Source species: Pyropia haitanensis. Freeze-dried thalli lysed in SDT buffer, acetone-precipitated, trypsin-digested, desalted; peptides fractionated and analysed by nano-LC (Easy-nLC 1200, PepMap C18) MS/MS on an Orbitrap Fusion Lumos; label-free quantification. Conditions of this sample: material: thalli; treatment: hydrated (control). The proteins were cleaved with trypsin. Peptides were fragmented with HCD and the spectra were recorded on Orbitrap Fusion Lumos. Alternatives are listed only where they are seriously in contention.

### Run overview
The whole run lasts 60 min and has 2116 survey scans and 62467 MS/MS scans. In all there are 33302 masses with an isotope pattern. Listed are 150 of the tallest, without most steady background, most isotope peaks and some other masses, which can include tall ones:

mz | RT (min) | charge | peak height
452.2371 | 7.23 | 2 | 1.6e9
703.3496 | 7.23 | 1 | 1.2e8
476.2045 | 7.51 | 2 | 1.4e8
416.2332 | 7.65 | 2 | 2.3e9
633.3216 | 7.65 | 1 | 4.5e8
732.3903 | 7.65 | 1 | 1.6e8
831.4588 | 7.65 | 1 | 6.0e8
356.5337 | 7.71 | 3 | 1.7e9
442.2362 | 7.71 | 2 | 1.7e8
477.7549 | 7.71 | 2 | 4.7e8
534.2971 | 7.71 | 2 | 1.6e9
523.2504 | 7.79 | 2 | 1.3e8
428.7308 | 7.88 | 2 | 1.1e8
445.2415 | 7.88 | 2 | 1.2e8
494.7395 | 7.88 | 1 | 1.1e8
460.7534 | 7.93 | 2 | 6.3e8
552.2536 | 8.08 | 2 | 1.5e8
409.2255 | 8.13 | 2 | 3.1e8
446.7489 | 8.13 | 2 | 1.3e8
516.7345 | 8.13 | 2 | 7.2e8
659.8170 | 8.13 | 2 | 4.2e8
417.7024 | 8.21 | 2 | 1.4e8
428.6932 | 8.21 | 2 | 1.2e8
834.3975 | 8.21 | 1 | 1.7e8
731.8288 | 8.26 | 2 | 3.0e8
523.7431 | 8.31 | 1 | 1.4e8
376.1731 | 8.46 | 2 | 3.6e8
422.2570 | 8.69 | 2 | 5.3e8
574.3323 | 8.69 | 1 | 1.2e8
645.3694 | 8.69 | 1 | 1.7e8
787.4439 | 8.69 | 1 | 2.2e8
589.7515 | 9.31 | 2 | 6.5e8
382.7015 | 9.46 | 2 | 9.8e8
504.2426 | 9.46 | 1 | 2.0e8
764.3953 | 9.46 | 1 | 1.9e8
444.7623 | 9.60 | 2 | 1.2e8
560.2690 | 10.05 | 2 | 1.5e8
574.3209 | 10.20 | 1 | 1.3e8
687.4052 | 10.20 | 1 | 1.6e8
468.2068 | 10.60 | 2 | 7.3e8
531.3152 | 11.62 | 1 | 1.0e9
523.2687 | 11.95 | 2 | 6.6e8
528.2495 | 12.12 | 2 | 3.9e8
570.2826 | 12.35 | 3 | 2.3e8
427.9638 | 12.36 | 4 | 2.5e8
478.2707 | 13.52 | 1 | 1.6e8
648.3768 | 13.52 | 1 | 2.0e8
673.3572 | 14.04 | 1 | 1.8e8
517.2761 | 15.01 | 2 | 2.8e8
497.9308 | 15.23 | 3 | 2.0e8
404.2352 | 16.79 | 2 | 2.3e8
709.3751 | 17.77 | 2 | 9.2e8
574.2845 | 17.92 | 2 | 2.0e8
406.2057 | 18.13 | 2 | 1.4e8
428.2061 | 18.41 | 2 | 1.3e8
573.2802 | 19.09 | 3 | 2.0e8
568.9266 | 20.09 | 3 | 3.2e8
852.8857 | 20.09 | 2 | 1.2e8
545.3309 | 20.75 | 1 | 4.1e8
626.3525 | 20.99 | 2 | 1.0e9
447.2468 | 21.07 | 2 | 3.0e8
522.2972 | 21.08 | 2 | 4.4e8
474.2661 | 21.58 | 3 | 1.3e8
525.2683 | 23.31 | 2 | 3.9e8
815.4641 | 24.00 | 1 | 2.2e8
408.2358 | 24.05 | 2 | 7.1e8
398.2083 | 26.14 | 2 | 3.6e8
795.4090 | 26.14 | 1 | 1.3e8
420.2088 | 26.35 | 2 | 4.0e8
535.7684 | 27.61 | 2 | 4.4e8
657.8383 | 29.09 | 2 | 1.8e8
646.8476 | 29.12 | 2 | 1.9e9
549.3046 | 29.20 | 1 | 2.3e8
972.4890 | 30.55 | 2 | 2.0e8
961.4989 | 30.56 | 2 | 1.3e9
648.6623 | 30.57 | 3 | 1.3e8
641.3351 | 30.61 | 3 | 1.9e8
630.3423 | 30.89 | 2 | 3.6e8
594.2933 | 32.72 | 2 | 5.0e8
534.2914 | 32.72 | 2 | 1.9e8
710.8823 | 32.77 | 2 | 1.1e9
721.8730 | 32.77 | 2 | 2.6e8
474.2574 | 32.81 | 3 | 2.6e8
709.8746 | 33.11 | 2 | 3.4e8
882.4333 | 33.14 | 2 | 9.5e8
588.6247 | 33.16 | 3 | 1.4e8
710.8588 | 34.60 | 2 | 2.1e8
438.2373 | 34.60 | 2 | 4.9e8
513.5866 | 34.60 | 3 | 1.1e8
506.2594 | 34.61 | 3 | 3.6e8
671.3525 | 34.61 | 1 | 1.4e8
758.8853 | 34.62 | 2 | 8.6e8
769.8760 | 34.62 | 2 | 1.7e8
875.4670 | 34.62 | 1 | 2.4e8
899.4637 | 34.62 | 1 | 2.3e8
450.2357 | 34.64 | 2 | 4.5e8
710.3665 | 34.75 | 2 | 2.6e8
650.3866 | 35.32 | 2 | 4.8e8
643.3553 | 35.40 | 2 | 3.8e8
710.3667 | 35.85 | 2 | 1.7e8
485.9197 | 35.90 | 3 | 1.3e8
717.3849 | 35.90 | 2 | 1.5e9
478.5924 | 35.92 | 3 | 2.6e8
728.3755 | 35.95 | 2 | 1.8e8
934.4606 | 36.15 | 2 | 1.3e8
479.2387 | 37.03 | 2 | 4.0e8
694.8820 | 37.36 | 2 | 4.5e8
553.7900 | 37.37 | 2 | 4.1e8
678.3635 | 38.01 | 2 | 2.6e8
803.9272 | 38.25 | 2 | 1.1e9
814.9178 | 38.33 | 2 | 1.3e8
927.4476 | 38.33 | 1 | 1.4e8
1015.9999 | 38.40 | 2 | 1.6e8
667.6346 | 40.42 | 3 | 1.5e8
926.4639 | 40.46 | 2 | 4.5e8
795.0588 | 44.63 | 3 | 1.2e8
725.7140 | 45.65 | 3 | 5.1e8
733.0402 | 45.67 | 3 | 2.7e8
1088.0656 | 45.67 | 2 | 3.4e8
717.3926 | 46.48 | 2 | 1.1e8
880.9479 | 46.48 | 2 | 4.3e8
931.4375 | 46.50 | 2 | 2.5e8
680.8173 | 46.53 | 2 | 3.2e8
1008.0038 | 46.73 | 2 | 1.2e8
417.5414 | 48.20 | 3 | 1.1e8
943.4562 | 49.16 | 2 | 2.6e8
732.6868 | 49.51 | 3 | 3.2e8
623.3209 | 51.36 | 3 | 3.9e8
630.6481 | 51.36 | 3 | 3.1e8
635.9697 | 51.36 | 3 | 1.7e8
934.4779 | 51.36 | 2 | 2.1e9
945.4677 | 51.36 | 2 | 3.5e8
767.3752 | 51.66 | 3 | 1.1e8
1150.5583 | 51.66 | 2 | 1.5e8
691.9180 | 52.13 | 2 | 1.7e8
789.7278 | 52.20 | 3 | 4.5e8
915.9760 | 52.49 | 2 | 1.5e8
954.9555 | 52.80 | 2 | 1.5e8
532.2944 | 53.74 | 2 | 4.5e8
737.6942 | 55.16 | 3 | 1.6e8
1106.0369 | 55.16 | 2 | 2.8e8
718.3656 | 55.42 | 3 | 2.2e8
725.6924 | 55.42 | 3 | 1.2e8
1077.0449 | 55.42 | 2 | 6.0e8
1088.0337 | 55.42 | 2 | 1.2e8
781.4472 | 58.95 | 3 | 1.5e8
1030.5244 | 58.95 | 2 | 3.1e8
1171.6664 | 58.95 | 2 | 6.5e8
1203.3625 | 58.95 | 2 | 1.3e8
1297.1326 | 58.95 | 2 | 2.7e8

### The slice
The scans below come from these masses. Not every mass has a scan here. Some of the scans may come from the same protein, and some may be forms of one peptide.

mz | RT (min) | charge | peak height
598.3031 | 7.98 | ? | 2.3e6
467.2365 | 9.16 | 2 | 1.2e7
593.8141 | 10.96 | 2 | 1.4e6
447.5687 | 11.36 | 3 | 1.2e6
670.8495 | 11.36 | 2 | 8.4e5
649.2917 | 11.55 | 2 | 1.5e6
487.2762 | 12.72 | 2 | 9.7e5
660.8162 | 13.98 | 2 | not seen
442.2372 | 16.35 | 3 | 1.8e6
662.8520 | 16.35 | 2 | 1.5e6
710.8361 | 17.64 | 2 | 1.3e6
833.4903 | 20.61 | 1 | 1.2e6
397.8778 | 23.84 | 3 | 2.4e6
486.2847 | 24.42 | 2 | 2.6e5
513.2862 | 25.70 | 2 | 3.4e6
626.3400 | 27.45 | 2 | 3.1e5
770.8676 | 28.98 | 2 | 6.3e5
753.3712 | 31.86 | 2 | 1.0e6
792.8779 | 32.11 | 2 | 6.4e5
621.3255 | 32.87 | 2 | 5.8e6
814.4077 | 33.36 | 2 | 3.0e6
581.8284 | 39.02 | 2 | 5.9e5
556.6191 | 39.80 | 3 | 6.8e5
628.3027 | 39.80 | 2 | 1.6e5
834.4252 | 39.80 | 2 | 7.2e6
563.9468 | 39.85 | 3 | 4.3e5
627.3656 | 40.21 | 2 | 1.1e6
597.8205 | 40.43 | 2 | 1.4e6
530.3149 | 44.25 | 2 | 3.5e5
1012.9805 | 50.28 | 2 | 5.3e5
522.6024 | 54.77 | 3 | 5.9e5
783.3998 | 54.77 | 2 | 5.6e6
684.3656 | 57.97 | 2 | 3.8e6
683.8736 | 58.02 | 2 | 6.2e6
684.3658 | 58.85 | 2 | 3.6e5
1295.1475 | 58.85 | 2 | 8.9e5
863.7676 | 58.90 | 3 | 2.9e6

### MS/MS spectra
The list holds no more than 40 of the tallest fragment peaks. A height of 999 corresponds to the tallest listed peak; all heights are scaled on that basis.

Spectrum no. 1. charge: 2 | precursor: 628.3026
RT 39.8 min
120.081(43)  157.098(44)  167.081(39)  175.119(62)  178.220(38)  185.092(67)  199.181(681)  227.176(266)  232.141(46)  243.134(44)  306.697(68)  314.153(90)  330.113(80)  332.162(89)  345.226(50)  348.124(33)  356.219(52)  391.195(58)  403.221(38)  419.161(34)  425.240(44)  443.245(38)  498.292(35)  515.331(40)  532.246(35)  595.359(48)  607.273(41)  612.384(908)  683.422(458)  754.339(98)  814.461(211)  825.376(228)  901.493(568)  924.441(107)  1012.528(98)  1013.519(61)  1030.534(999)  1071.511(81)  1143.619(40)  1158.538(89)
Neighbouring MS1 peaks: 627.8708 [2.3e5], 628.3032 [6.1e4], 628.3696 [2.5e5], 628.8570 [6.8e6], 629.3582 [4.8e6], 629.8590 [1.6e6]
Rank 1: PSFVAFTDSER
Confidence in the match: 0.99
Source protein: Uncharacterized protein (I4F81_002479, A0ACC3BQT9, Pyropia yezoensis)
Identified fragments:
  120.08 Imm-F
  157.10 a2
  167.08 b2-H2O
  175.12 y1
  185.09 b2
  314.15 b3-H2O
  332.16 b3
  391.20 y3
  607.27 y5
  754.34 y6
  825.38 y7
  924.44 y8
  1071.51 y9
  1158.54 y10

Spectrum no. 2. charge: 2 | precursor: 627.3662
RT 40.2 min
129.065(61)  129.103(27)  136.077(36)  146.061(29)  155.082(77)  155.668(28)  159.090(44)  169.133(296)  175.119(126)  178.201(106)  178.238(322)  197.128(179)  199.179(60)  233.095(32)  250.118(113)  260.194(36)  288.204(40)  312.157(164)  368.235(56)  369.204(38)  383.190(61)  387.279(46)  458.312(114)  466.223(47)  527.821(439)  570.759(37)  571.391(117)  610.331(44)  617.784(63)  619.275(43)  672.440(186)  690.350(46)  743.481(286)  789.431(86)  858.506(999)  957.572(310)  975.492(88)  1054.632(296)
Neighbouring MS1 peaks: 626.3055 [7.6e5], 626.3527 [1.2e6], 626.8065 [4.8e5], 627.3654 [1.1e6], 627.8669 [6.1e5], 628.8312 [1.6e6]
Rank 1: AGAPVDATIAVLR
Confidence in the match: 0.99
Source protein: Uncharacterized protein (I4F81_004438, A0ACC3BUZ3, Pyropia yezoensis)
Identified fragments:
  129.07 b2
  169.13 PV-CO internal
  175.12 y1
  197.13 PV internal
  288.20 y2
  312.16 PVD internal
  387.28 y3
  458.31 y4
  527.82 y10^2
  571.39 y5
  672.44 y6
  743.48 y7
  858.51 y8
  957.57 y9
  1054.63 y10

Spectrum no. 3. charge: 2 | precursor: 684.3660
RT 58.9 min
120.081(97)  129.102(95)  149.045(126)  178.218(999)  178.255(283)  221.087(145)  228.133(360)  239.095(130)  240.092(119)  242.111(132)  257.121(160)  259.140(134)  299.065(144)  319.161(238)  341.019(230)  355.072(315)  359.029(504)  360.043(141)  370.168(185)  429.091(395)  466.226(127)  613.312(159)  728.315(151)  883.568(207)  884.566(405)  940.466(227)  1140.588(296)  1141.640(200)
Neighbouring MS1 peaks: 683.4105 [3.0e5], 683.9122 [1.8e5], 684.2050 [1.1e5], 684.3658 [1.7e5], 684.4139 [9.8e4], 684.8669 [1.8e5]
Rank 1: VQSLLVDFFN(deam)GK
Confidence in the match: 0.80
Source protein: Uncharacterized protein (I4F81_002479, A0ACC3BQT9, Pyropia yezoensis), if the peptide is right
Identified fragments:
  120.08 Imm-F
  129.10 y1-H2O
  228.13 b2
  319.16 y3
  466.23 y4
  728.32 y6
  940.47 y8
  1140.59 y10

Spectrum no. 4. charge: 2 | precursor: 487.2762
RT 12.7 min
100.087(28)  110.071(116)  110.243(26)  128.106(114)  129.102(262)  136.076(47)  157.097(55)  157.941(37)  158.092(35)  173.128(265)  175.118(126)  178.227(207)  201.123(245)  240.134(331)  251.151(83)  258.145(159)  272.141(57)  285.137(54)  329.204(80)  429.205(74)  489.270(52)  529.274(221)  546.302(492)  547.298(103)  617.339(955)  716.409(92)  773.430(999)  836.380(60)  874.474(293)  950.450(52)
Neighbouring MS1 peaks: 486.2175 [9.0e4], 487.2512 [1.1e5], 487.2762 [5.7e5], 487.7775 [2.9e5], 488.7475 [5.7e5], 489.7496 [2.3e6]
Rank 1: VTGVAGSLNR
Confidence in the match: 0.99
Source protein: Uncharacterized protein (I4F81_006554, A0ACC3C2J1, Pyropia yezoensis)
Identified fragments:
  129.10 GV-CO internal
  157.10 GV internal
  158.09 y1-NH3
  173.13 a2
  175.12 y1
  201.12 b2
  240.13 b3-H2O
  258.15 b3
  272.14 y2-NH3
  489.27 y4
  529.27 y5-NH3
  546.30 y5
  617.34 y6
  716.41 y7
  773.43 y8
  874.47 y9

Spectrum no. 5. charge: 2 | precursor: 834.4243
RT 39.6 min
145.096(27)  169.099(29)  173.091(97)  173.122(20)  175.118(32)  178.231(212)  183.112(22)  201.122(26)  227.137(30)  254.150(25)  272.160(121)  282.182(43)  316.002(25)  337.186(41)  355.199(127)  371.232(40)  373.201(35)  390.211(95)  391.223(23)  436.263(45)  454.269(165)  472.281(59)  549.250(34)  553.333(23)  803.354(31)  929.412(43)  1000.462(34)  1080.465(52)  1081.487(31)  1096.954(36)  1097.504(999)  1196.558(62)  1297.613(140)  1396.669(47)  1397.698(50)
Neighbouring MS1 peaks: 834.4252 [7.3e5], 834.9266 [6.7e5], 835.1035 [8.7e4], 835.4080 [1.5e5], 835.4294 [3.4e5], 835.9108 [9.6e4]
Rank 1: TAVVTVPAYFNDSQR
Confidence in the match: 0.99
Source protein: Uncharacterized protein (I4F81_002479, A0ACC3BQT9, Pyropia yezoensis)
Identified fragments:
  145.10 a2
  169.10 PA internal
  173.09 b2
  175.12 y1
  183.11 VT-H2O internal
  201.12 VT internal
  254.15 b3-H2O
  272.16 b3
  371.23 b4
  390.21 y3
  454.27 b5-H2O
  472.28 b5
  549.25 y9^2
  553.33 b6-H2O
  929.41 y7
  1000.46 y8
  1080.47 y9-NH3
  1097.50 y9
  1196.56 y10
  1297.61 y11
  1396.67 y12

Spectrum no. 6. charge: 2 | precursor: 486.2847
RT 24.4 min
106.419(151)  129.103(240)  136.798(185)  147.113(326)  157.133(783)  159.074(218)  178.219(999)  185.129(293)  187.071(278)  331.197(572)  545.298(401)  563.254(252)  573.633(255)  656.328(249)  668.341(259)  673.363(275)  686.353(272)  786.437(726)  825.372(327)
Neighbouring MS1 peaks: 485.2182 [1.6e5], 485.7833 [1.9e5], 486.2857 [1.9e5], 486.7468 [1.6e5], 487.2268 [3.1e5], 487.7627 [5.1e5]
Rank 1: ALLQVDPSK via the M+1 peak
Confidence in the match: 0.99
Source protein: Uncharacterized protein (I4F81_008092, A0ACC3C5H0, Pyropia yezoensis)
Identified fragments:
  129.10 y1-H2O
  147.11 y1
  157.13 a2
  185.13 b2
  331.20 y3
  545.30 y5
  656.33 y6-NH3
  673.36 y6
  786.44 y7

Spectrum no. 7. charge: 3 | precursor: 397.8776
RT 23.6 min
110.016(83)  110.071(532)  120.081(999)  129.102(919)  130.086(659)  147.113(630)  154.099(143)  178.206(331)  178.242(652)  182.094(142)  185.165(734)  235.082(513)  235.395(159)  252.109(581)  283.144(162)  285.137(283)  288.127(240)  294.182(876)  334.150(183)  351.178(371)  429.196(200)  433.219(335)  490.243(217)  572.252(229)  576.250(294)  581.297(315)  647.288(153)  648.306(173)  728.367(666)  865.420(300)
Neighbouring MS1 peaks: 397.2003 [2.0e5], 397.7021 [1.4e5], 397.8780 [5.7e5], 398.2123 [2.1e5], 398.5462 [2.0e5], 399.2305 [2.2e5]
Rank 1: LVNHFSAEFK
Confidence in the match: 0.99
Source protein: Uncharacterized protein (I4F81_002479, A0ACC3BQT9, Pyropia yezoensis)
Identified fragments:
  110.07 Imm-H
  120.08 Imm-F
  129.10 y1-H2O
  130.09 y1-NH3
  147.11 y1
  185.17 a2
  252.11 NH internal
  285.14 HF internal
  294.18 y2
  351.18 VNH internal
  433.22 y7^2
  490.24 y8^2
  581.30 y5
  728.37 y6
  865.42 y7

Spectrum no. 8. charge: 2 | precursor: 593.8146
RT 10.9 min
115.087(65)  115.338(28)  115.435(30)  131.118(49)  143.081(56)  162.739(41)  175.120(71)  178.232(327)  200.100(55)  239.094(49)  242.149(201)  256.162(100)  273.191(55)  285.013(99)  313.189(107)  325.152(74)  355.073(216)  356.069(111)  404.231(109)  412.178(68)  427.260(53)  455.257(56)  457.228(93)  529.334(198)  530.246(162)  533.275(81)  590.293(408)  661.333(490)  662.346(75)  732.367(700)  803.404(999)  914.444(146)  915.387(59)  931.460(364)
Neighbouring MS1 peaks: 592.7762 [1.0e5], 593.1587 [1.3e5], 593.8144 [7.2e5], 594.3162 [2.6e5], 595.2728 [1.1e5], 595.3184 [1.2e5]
Rank 1: VAAAAAAAEATGGR
Confidence in the match: 0.99
Source protein: Uncharacterized protein (I4F81_006752, A0ACC3C1Z3, Pyropia yezoensis)
Identified fragments:
  115.09 AA-CO internal
  143.08 AA internal
  175.12 y1
  242.15 b3
  313.19 b4
  590.29 y6
  661.33 y7
  732.37 y8
  803.40 y9

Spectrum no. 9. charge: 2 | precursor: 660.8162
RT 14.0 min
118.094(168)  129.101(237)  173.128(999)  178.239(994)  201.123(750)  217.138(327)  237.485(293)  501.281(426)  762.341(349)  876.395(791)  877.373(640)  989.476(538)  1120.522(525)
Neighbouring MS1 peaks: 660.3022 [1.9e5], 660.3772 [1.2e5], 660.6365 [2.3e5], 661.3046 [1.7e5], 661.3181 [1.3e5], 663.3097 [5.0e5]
Rank 1: TVMINNTDAEGR
Confidence in the match: 0.90
Source protein: Uncharacterized protein (I4F81_000450, A0ACC3BIQ9, Pyropia yezoensis)
Identified fragments:
  173.13 a2
  201.12 b2
  762.34 y7
  876.40 y8
  989.48 y9
  1120.52 y10

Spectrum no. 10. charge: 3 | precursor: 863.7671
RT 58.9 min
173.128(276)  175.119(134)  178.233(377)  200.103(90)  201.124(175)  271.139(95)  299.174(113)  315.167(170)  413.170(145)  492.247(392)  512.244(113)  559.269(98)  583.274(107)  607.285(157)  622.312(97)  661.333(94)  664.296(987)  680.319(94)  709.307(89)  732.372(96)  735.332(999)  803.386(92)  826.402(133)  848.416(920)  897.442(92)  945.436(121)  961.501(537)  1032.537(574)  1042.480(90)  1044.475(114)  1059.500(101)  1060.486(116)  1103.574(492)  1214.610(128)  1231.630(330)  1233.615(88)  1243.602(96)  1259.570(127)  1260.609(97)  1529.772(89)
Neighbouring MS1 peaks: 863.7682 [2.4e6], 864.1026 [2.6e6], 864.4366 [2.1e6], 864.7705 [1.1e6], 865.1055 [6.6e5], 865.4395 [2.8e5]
Rank 1: SINPDEAVAYGAAVQAAILAGDTSER
Confidence in the match: 0.99
Source protein: Uncharacterized protein (I4F81_002479, A0ACC3BQT9, Pyropia yezoensis)
Identified fragments:
  173.13 a2
  175.12 y1
  200.10 QA internal
  201.12 b2
  271.14 QAA internal
  299.17 AVQ internal
  315.17 b3
  413.17 PDEA internal
  492.25 y4
  583.27 PDEAVA internal
  664.30 y6
  709.31 b7-H2O
  735.33 y7
  826.40 b8
  848.42 y8
  897.44 b9
  961.50 y9
  1032.54 y10
  1042.48 b10-H2O
  1060.49 b10
  1103.57 y11
  1214.61 y12-NH3
  1231.63 y12
  1529.77 y16

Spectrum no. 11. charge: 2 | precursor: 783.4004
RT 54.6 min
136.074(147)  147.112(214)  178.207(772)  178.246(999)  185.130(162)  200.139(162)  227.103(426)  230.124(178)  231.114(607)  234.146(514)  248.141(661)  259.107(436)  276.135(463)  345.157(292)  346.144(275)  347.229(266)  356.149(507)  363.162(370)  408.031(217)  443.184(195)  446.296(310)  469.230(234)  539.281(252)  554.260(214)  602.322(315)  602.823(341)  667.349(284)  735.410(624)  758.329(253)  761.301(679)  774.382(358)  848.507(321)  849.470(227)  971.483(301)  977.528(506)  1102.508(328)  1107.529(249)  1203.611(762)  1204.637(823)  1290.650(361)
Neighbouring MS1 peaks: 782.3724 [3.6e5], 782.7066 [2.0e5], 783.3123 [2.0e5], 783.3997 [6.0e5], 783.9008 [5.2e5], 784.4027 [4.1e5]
Rank 1: QFSPEEISAMVLSK
Confidence in the match: 0.99
Source protein: Uncharacterized protein (I4F81_002479, A0ACC3BQT9, Pyropia yezoensis)
Identified fragments:
  147.11 y1
  227.10 PE internal
  231.11 MV internal
  234.15 y2
  248.14 a2
  259.11 b2-NH3
  276.14 b2
  345.16 b3-H2O
  346.14 b3-NH3
  347.23 y3
  363.16 b3
  443.18 b4-NH3
  446.30 y4
  469.23 PEEI internal
  602.32 y11^2
  602.82 y11^2 isotope
  735.41 y7
  774.38 precursor-H2O^2
  848.51 y8
  977.53 y9
  1102.51 b10-H2O
  1203.61 y11
  1290.65 y12

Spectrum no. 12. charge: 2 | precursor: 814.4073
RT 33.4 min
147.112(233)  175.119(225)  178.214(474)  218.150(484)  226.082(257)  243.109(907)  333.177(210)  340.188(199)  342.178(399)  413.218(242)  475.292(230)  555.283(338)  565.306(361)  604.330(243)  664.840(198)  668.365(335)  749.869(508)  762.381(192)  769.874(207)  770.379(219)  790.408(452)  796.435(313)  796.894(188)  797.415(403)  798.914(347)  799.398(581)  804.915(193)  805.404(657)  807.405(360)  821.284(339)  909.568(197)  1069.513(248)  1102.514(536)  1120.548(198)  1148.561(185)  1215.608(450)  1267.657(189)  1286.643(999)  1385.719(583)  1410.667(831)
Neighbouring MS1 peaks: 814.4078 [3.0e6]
Rank 1: none found

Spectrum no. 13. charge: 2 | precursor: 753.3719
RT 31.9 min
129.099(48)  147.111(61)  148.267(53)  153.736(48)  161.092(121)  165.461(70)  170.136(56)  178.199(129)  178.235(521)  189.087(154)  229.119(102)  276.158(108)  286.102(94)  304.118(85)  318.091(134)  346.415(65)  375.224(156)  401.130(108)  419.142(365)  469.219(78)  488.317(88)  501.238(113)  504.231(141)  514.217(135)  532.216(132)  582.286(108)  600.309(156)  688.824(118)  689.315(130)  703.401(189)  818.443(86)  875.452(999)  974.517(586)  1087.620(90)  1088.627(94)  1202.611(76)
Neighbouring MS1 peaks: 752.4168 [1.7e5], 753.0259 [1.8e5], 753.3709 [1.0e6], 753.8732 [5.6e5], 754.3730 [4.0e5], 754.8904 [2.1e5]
Rank 1: TSDDLVGDGSALVEK
Confidence in the match: 0.99
Source protein: Uncharacterized protein (I4F81_004438, A0ACC3BUZ3, Pyropia yezoensis)
Identified fragments:
  147.11 y1
  161.09 a2
  189.09 b2
  229.12 DL internal
  276.16 y2
  286.10 b3-H2O
  304.12 b3
  318.09 SDD internal
  375.22 y3
  401.13 b4-H2O
  419.14 b4
  488.32 y4
  504.23 a5
  514.22 b5-H2O
  532.22 b5
  703.40 y7
  875.45 y9
  974.52 y10
  1087.62 y11
  1088.63 y11 isotope
  1202.61 y12

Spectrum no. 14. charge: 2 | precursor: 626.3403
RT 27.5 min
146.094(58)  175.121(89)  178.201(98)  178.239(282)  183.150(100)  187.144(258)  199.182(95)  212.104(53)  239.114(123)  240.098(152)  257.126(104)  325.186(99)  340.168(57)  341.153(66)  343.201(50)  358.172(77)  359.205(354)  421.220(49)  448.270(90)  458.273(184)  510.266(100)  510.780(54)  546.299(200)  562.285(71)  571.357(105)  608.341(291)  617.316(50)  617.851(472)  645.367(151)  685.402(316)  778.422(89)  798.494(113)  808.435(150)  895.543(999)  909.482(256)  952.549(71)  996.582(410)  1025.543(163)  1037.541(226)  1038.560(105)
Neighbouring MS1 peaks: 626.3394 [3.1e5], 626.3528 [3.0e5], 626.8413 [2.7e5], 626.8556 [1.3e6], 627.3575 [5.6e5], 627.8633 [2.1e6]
Rank 1: TIQTYVGLSNR
Confidence in the match: 0.99
Source protein: Uncharacterized protein (I4F81_006554, A0ACC3C2J1, Pyropia yezoensis)
Identified fragments:
  175.12 y1
  187.14 a2
  325.19 b3-H2O
  343.20 b3
  510.27 y9-H2O^2
  546.30 y5
  645.37 y6
  808.44 y7
  909.48 y8
  1037.54 y9
Probable second peptide in the scan: QQTPINIVPSR, 2+, precursor 626.86. Ions: b2 257.13, b3 358.17, y3 359.21, y4 458.27, y5 571.36, y6 685.40, y8 895.54, y9 996.58

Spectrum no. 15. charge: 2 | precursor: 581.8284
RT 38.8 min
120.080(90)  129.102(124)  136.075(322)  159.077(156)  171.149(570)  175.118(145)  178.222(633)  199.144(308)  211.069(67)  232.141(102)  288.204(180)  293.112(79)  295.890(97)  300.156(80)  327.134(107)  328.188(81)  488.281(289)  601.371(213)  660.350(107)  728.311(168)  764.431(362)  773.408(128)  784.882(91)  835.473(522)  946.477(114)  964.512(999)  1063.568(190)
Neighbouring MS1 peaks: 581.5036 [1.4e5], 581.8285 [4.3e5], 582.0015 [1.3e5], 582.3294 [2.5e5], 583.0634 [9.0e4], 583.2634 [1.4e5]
Rank 1: VVEAYLAEIR
Confidence in the match: 0.99
Source protein: Uncharacterized protein (I4F81_004088, A0ACC3BUX1, Pyropia yezoensis)
Identified fragments:
  136.08 Imm-Y
  171.15 a2
  175.12 y1
  199.14 b2
  288.20 y2
  300.16 VEA internal
  328.19 b3
  488.28 y4
  601.37 y5
  764.43 y6
  835.47 y7
  964.51 y8
  1063.57 y9

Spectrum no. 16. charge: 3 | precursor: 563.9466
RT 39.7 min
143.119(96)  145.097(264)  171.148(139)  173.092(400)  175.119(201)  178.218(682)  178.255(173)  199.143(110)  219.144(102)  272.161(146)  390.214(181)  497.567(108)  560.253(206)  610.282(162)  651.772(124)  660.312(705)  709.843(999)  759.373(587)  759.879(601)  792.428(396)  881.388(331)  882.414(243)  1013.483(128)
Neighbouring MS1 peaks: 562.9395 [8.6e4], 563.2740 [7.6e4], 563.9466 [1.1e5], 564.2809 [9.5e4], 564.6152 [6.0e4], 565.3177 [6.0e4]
Rank 1: TAVVTVPAYFNDSQR plus a sodium ion in place of a proton (+21.982 Da), site not determined
Confidence in the match: 0.40
Source protein: Uncharacterized protein (I4F81_002479, A0ACC3BQT9, Pyropia yezoensis), if the peptide is right
Identified fragments:
  145.10 a2
  173.09 b2
  175.12 y1
  272.16 b3
  390.21 y3
  560.25 y9^2
  660.31 y11^2
  709.84 y12^2
  759.37 y13^2
  759.88 y13^2 isotope

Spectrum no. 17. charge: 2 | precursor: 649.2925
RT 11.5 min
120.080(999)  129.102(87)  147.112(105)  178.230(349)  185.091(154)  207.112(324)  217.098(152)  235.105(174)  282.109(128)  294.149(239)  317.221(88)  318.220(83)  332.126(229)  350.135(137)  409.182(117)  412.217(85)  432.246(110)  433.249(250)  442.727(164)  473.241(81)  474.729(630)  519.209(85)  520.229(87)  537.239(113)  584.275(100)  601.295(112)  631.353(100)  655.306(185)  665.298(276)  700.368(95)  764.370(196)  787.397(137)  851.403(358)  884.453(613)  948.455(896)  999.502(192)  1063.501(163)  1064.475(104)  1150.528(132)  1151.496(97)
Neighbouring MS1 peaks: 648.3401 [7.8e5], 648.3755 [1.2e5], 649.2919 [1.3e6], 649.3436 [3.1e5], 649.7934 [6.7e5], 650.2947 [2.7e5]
Rank 1: FSDPSVQQDM(ox)K
Confidence in the match: 0.99
Source protein: Uncharacterized protein (I4F81_002479, A0ACC3BQT9, Pyropia yezoensis)
Identified fragments:
  120.08 Imm-F
  129.10 y1-H2O
  147.11 y1
  207.11 a2
  217.10 b2-H2O
  235.11 b2
  294.15 y2
  332.13 b3-H2O
  350.14 b3
  409.18 y3
  473.24 y4-CH4SO
  474.73 y8^2
  537.24 y4
  601.30 y5-CH4SO
  655.31 PSVQQD internal
  665.30 y5
  700.37 y6-CH4SO
  764.37 y6
  787.40 y7-CH4SO
  851.40 y7
  884.45 y8-CH4SO
  948.46 y8
  1063.50 y9
  1150.53 y10
  1151.50 b10

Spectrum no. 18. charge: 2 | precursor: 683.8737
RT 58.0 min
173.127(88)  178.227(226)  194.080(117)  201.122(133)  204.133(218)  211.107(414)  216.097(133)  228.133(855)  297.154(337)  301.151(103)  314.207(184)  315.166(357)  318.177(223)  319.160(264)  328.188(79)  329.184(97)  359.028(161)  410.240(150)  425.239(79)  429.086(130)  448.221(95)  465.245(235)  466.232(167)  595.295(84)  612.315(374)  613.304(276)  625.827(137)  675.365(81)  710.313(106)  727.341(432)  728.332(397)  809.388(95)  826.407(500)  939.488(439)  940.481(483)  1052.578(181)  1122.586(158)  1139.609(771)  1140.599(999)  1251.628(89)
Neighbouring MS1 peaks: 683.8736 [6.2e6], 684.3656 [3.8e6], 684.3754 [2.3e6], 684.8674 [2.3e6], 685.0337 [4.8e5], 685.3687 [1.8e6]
Rank 1: VQSLLVDFFNGK
Confidence in the match: 0.99
Source protein: Uncharacterized protein (I4F81_002479, A0ACC3BQT9, Pyropia yezoensis)
Identified fragments:
  173.13 SL-CO internal
  201.12 SL internal
  204.13 y2
  211.11 b2-NH3
  216.10 QS internal
  228.13 b2
  297.15 b3-H2O
  301.15 y3-NH3
  314.21 SLL internal
  315.17 b3
  318.18 y3
  328.19 LVD internal
  329.18 QSL internal
  410.24 b4-H2O
  448.22 y4-NH3
  465.25 y4
  612.32 y5
  625.83 y11-NH3^2
  675.37 precursor-NH3^2
  710.31 y6-NH3
  727.34 y6
  809.39 y7-NH3
  826.41 y7
  939.49 y8
  1052.58 y9
  1122.59 y10-NH3
  1139.61 y10

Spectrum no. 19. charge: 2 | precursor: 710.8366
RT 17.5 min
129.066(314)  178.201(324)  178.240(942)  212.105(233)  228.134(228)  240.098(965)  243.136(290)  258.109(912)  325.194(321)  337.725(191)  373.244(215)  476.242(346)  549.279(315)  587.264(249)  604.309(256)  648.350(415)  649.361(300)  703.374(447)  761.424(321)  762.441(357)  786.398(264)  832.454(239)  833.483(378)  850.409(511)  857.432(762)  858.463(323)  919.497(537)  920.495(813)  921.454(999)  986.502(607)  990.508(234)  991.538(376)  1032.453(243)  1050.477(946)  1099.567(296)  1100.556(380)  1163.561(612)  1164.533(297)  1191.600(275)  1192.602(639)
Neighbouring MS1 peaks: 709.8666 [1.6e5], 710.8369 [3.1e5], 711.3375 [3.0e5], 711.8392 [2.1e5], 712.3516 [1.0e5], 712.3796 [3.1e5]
Rank 1: EQIEAM(ox)VQEAEK
Confidence in the match: 0.90
Source protein: Uncharacterized protein (I4F81_002479, A0ACC3BQT9, Pyropia yezoensis)
Identified fragments:
  240.10 b2-H2O
  258.11 b2
  476.24 y4
  587.26 y5-NH3
  604.31 y5
  703.37 y6
  850.41 y7
  921.45 y8
  1032.45 y9-H2O
  1050.48 y9
  1099.57 y10-CH4SO
  1163.56 y10

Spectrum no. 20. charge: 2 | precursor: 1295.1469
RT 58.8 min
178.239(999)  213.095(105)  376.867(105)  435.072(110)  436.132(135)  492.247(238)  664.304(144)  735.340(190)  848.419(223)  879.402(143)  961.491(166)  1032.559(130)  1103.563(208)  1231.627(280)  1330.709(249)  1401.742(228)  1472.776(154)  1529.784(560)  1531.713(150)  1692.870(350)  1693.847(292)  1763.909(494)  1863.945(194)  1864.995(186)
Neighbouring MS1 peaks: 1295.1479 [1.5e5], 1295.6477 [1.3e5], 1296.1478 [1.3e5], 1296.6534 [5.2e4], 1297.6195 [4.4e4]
Same neutral mass as scan 10, in a different charge state and at about the same time. Shared peaks include scan 10's y6, y7, y8, y9, y10, y11, y12 and y16.
Rank 1: SINPDEAVAYGAAVQAAILAGDTSER
Confidence in the match: 0.90
Source protein: Uncharacterized protein (I4F81_002479, A0ACC3BQT9, Pyropia yezoensis)
Identified fragments:
  492.25 y4
  664.30 y6
  735.34 y7
  848.42 y8
  961.49 y9
  1032.56 y10
  1103.56 y11
  1231.63 y12
  1330.71 y13
  1401.74 y14
  1472.78 y15
  1529.78 y16
  1692.87 y17
  1763.91 y18

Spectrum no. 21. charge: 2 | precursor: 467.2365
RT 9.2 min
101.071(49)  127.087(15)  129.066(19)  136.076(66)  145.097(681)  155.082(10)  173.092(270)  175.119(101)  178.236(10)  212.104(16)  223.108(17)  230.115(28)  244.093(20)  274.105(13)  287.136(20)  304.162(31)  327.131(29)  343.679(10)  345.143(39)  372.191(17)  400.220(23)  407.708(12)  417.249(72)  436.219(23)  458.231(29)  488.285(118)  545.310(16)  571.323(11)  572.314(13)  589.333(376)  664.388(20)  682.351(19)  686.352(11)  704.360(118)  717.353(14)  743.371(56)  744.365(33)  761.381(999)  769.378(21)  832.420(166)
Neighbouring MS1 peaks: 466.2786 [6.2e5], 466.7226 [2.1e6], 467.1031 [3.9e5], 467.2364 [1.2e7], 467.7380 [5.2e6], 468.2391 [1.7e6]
Rank 1: TAGDTALER
Confidence in the match: 0.99
Source protein: Uncharacterized protein (I4F81_002479, A0ACC3BQT9, Pyropia yezoensis)
Identified fragments:
  101.07 AG-CO internal
  129.07 AG internal
  145.10 a2
  155.08 b2-H2O
  173.09 b2
  175.12 y1
  212.10 b3-H2O
  230.12 b3
  244.09 AGD internal
  274.11 GDT internal
  287.14 y2-NH3
  304.16 y2
  327.13 b4-H2O
  343.68 y6-H2O^2
  345.14 b4
  372.19 y7-H2O^2
  400.22 y3-NH3
  407.71 y8-H2O^2
  417.25 y3
  458.23 precursor-H2O^2
  488.29 y4
  571.32 y5-H2O
  589.33 y5
  686.35 y6-H2O
  704.36 y6
  743.37 y7-H2O
  761.38 y7
  832.42 y8

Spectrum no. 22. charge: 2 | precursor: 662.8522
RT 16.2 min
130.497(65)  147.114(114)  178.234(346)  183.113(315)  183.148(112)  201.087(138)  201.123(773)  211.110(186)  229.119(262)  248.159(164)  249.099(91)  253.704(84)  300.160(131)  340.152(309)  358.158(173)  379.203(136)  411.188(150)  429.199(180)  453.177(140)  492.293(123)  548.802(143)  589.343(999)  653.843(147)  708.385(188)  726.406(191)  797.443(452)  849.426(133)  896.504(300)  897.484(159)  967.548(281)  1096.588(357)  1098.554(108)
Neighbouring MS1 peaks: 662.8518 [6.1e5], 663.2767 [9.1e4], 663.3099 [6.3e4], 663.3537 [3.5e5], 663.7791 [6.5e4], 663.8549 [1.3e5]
Rank 1: EVEAVAHPIMTK
Confidence in the match: 0.99
Source protein: Uncharacterized protein (I4F81_002479, A0ACC3BQT9, Pyropia yezoensis)
Identified fragments:
  147.11 y1
  201.09 EA internal
  201.12 a2
  211.11 b2-H2O
  229.12 b2
  248.16 y2
  340.15 b3-H2O
  358.16 b3
  379.20 y3
  411.19 b4-H2O
  429.20 b4
  492.29 y4
  548.80 y10^2
  589.34 y5
  653.84 precursor-H2O^2
  708.39 y6-H2O
  726.41 y6
  797.44 y7
  896.50 y8
  967.55 y9
  1096.59 y10

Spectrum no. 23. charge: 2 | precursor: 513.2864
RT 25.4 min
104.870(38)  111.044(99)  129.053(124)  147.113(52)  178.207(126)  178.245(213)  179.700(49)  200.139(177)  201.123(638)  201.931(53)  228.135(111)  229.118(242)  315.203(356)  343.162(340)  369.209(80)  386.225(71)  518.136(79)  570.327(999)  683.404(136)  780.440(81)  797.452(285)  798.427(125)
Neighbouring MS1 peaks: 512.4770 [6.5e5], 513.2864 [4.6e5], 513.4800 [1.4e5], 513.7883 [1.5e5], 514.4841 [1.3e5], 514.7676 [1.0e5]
Rank 1: DLNLPSAPAK
Confidence in the match: 0.99
Source protein: Uncharacterized protein (I4F81_003587, A0ACC3BSJ9, Pyropia yezoensis)
Identified fragments:
  147.11 y1
  200.14 y2-H2O
  201.12 a2
  228.14 y5-H2O^2
  229.12 b2
  315.20 y3
  343.16 b3
  369.21 y4-NH3
  570.33 y6
  683.40 y7
  797.45 y8

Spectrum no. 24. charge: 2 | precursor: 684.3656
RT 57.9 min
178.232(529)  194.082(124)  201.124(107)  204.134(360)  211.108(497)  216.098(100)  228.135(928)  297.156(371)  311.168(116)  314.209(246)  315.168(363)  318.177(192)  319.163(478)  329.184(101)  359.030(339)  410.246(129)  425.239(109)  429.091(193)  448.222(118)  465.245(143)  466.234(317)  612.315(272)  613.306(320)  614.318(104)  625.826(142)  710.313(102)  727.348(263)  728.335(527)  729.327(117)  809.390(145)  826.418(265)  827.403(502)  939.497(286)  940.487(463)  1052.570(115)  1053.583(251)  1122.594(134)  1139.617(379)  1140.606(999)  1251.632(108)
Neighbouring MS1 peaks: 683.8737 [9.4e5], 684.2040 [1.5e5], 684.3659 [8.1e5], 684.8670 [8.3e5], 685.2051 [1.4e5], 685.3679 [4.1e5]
Against scan 18, this peptide measures about 0.98 Da heavier. Recurring here: that scan's b2, b3 and y2. Moved by the same mass: that scan's y3 to 319.16, y4 to 466.23, y5 to 613.31, y6 to 728.34, y7 to 827.40.
Rank 1: VQSLLVDFFN(deam)GK
Confidence in the match: 0.95
Source protein: Uncharacterized protein (I4F81_002479, A0ACC3BQT9, Pyropia yezoensis)
Identified fragments:
  201.12 SL internal
  204.13 y2
  211.11 b2-NH3
  228.14 b2
  297.16 b3-H2O
  314.21 SLL internal
  315.17 b3
  319.16 y3
  329.18 QSL internal
  410.25 b4-H2O
  448.22 y4-H2O
  466.23 y4
  613.31 y5
  625.83 y11-H2O^2
  710.31 y6-H2O
  728.34 y6
  809.39 y7-H2O
  827.40 y7
  940.49 y8
  1053.58 y9
  1122.59 y10-H2O
  1140.61 y10
  1251.63 y11-NH3

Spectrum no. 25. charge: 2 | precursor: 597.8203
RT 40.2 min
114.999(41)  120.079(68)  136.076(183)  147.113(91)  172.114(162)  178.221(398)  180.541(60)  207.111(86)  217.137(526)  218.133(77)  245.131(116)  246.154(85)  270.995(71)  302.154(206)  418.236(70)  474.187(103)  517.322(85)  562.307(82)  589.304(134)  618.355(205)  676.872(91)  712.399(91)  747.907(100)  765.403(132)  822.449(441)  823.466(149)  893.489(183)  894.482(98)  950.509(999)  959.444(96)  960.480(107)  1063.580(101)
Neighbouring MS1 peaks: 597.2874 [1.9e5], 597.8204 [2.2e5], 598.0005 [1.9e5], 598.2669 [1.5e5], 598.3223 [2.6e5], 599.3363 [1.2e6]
Rank 1: MLGAGFTVSVGR
Confidence in the match: 0.99
Source protein: Uncharacterized protein (I4F81_003587, A0ACC3BSJ9, Pyropia yezoensis)
Identified fragments:
  120.08 Imm-F
  217.14 a2
  245.13 b2
  302.15 b3
  418.24 y4
  589.30 precursor-NH3^2
  618.36 y6
  822.45 y8
  893.49 y9
  950.51 y10
  1063.58 y11

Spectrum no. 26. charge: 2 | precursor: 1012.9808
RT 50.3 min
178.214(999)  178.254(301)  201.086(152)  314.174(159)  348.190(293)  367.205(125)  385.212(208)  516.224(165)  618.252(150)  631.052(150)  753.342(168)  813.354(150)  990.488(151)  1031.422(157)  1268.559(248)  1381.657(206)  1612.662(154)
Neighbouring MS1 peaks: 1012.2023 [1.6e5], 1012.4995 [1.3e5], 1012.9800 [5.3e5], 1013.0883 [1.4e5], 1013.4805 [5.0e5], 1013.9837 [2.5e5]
Rank 1: EALAMQIEQEEEYISNK
Confidence in the match: 0.90
Source protein: Uncharacterized protein (I4F81_006752, A0ACC3C1Z3, Pyropia yezoensis)
Identified fragments:
  201.09 b2
  314.17 b3
  348.19 y3
  367.21 b4-H2O
  385.21 b4
  1268.56 y10
  1381.66 y11

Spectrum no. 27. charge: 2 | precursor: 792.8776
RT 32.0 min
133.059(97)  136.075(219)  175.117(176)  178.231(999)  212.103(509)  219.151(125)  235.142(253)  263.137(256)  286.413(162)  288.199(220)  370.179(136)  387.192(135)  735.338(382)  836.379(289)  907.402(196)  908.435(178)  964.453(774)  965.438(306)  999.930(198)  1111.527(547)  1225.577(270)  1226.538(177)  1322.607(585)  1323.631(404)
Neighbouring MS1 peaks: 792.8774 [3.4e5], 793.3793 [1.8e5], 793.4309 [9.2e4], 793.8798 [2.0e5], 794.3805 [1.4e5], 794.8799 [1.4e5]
Rank 1: YVPNFGATGYQPDR
Confidence in the match: 0.99
Source protein: Uncharacterized protein (I4F81_008753, A0ACC3C8N7, Pyropia yezoensis)
Identified fragments:
  136.08 Imm-Y
  175.12 y1
  212.10 PN internal
  235.14 a2
  263.14 b2
  370.18 y3-NH3
  387.19 y3
  735.34 y6
  836.38 y7
  964.45 y9
  1111.53 y10
  1225.58 y11
  1322.61 y12

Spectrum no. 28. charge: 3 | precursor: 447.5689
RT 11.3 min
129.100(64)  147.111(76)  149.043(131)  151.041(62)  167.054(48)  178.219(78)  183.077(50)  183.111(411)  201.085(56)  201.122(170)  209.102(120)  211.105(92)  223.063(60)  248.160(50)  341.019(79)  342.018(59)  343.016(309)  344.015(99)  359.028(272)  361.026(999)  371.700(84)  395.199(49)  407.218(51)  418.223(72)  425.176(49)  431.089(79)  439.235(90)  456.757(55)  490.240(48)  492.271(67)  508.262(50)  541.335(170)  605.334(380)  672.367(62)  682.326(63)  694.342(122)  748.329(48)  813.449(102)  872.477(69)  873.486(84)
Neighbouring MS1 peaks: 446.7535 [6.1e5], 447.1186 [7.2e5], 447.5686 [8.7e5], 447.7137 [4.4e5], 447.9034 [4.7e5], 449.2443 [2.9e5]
Relative to scan 22, this peptide measures about 16.00 Da heavier. Recurring here: scan 22's y1 and y2. Shifted by that mass: that scan's y3 to 395.20, y5 to 605.33.
Rank 1: EVEAVAHPIM(ox)TK
Confidence in the match: 0.99
Source protein: Uncharacterized protein (I4F81_002479, A0ACC3BQT9, Pyropia yezoensis)
Identified fragments:
  147.11 y1
  201.12 a2
  211.11 b2-H2O
  248.16 y2
  371.70 y6^2
  395.20 y3
  407.22 y7^2
  456.76 y8^2
  492.27 y9^2
  541.34 y5-CH4SO
  605.33 y5

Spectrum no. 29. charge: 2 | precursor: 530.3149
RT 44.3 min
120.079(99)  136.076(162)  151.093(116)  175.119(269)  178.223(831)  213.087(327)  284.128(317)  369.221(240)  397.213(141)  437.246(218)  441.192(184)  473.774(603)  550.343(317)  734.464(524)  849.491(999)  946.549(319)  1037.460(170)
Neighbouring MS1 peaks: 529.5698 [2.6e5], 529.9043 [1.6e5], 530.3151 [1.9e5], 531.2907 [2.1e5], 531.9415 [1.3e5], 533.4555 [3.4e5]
Rank 1: LPDALLVYR
Confidence in the match: 0.99
Source protein: Uncharacterized protein (I4F81_010032, A0ACC3CBA6, Pyropia yezoensis)
Identified fragments:
  136.08 Imm-Y
  175.12 y1
  284.13 PDA internal
  397.21 b4
  437.25 y3
  473.77 y8^2
  550.34 y4
  734.46 y6
  849.49 y7
  946.55 y8

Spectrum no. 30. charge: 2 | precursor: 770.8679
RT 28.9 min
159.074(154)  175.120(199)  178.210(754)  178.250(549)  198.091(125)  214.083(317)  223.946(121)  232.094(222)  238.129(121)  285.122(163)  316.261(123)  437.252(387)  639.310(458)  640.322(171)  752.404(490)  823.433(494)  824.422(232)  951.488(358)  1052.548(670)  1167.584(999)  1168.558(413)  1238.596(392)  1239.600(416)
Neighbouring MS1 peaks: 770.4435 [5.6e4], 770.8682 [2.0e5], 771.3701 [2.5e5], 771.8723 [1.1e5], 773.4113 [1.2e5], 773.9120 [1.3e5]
Rank 1: SGSAADTQAISDYVR
Confidence in the match: 0.99
Source protein: Uncharacterized protein (I4F81_008555, A0ACC3C7E9, Pyropia yezoensis)
Identified fragments:
  175.12 y1
  214.08 b3-H2O
  232.09 b3
  285.12 b4-H2O
  437.25 y3
  639.31 y5
  752.40 y6
  823.43 y7
  951.49 y8
  1052.55 y9
  1167.58 y10
  1238.60 y11
  1239.60 y11 isotope

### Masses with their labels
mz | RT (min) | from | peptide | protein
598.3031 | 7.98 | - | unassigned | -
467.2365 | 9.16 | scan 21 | TAGDTALER | Uncharacterized protein (A0ACC3BQT9)
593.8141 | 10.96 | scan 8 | VAAAAAAAEATGGR | Uncharacterized protein (A0ACC3C1Z3)
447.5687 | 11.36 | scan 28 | EVEAVAHPIM(ox)TK | Uncharacterized protein (A0ACC3BQT9)
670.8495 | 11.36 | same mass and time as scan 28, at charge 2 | EVEAVAHPIM(ox)TK | Uncharacterized protein (A0ACC3BQT9)
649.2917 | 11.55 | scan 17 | FSDPSVQQDM(ox)K | Uncharacterized protein (A0ACC3BQT9)
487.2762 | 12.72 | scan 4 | VTGVAGSLNR | Uncharacterized protein (A0ACC3C2J1)
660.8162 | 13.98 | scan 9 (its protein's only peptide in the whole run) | TVMINNTDAEGR | Uncharacterized protein (A0ACC3BIQ9) (rests on one peptide)
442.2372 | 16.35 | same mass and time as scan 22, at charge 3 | EVEAVAHPIMTK | Uncharacterized protein (A0ACC3BQT9)
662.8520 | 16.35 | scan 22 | EVEAVAHPIMTK | Uncharacterized protein (A0ACC3BQT9)
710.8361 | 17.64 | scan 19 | EQIEAM(ox)VQEAEK | Uncharacterized protein (A0ACC3BQT9)
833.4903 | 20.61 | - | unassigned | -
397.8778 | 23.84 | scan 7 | LVNHFSAEFK | Uncharacterized protein (A0ACC3BQT9)
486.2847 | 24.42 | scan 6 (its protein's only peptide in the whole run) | ALLQVDPSK via the M+1 peak | Uncharacterized protein (A0ACC3C5H0) (rests on one peptide)
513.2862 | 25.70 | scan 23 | DLNLPSAPAK | Uncharacterized protein (A0ACC3BSJ9)
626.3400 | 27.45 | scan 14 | TIQTYVGLSNR | Uncharacterized protein (A0ACC3C2J1)
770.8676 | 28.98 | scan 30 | SGSAADTQAISDYVR | Uncharacterized protein (A0ACC3C7E9)
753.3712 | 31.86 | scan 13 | TSDDLVGDGSALVEK | Uncharacterized protein (A0ACC3BUZ3)
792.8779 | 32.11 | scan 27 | YVPNFGATGYQPDR | Uncharacterized protein (A0ACC3C8N7)
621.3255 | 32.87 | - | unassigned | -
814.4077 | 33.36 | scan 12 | unassigned | -
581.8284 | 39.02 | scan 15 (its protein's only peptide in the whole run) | VVEAYLAEIR | Uncharacterized protein (A0ACC3BUX1) (rests on one peptide)
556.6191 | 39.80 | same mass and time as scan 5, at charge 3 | TAVVTVPAYFNDSQR | Uncharacterized protein (A0ACC3BQT9)
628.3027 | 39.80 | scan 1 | PSFVAFTDSER | Uncharacterized protein (A0ACC3BQT9)
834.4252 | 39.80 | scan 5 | TAVVTVPAYFNDSQR | Uncharacterized protein (A0ACC3BQT9)
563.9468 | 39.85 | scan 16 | TAVVTVPAYFNDSQR, carrying a sodium ion in place of a proton (+21.982 Da) at an undetermined site (only a guess) | Uncharacterized protein (A0ACC3BQT9), if the peptide is right
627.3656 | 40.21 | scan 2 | AGAPVDATIAVLR | Uncharacterized protein (A0ACC3BUZ3)
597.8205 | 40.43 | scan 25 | MLGAGFTVSVGR | Uncharacterized protein (A0ACC3BSJ9)
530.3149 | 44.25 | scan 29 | LPDALLVYR | Uncharacterized protein (A0ACC3CBA6)
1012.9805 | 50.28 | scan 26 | EALAMQIEQEEEYISNK | Uncharacterized protein (A0ACC3C1Z3)
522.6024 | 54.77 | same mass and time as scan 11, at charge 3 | QFSPEEISAMVLSK | Uncharacterized protein (A0ACC3BQT9)
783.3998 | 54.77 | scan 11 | QFSPEEISAMVLSK | Uncharacterized protein (A0ACC3BQT9)
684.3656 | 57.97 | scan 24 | VQSLLVDFFN(deam)GK | Uncharacterized protein (A0ACC3BQT9)
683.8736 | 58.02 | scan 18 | VQSLLVDFFNGK | Uncharacterized protein (A0ACC3BQT9)
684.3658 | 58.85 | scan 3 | VQSLLVDFFN(deam)GK (uncertain) | Uncharacterized protein (A0ACC3BQT9), if the peptide is right
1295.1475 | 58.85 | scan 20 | SINPDEAVAYGAAVQAAILAGDTSER | Uncharacterized protein (A0ACC3BQT9)
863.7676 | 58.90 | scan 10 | SINPDEAVAYGAAVQAAILAGDTSER | Uncharacterized protein (A0ACC3BQT9)

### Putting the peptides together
- Scans 1, 5, 7, 10, 11, 17, 18, 19, 20, 21, 22, 24 and 28: 10 peptides of Uncharacterized protein (I4F81_002479, A0ACC3BQT9, Pyropia yezoensis). These scans cover residues 45-55, 84-94, 120-133, 148-162, 196-204, 248-257, 357-368, 373-398, 524-535 and 610-621 of its 663 residues. Scans 3 and 16 may belong here too.
- Scans 2 and 13: 2 peptides of Uncharacterized protein (I4F81_004438, A0ACC3BUZ3, Pyropia yezoensis). These scans cover residues 145-157 and 309-323 of its 552 residues.
- Scans 4 and 14: 2 peptides of Uncharacterized protein (I4F81_006554, A0ACC3C2J1, Pyropia yezoensis). These scans cover residues 849-859 and 866-875 of its 1035 residues.
- Scans 8 and 26: 2 peptides of Uncharacterized protein (I4F81_006752, A0ACC3C1Z3, Pyropia yezoensis). These scans cover residues 78-94 and 208-221 of its 237 residues.
- Scans 23 and 25: 2 peptides of Uncharacterized protein (I4F81_003587, A0ACC3BSJ9, Pyropia yezoensis). These scans cover residues 378-387 and 405-416 of its 456 residues.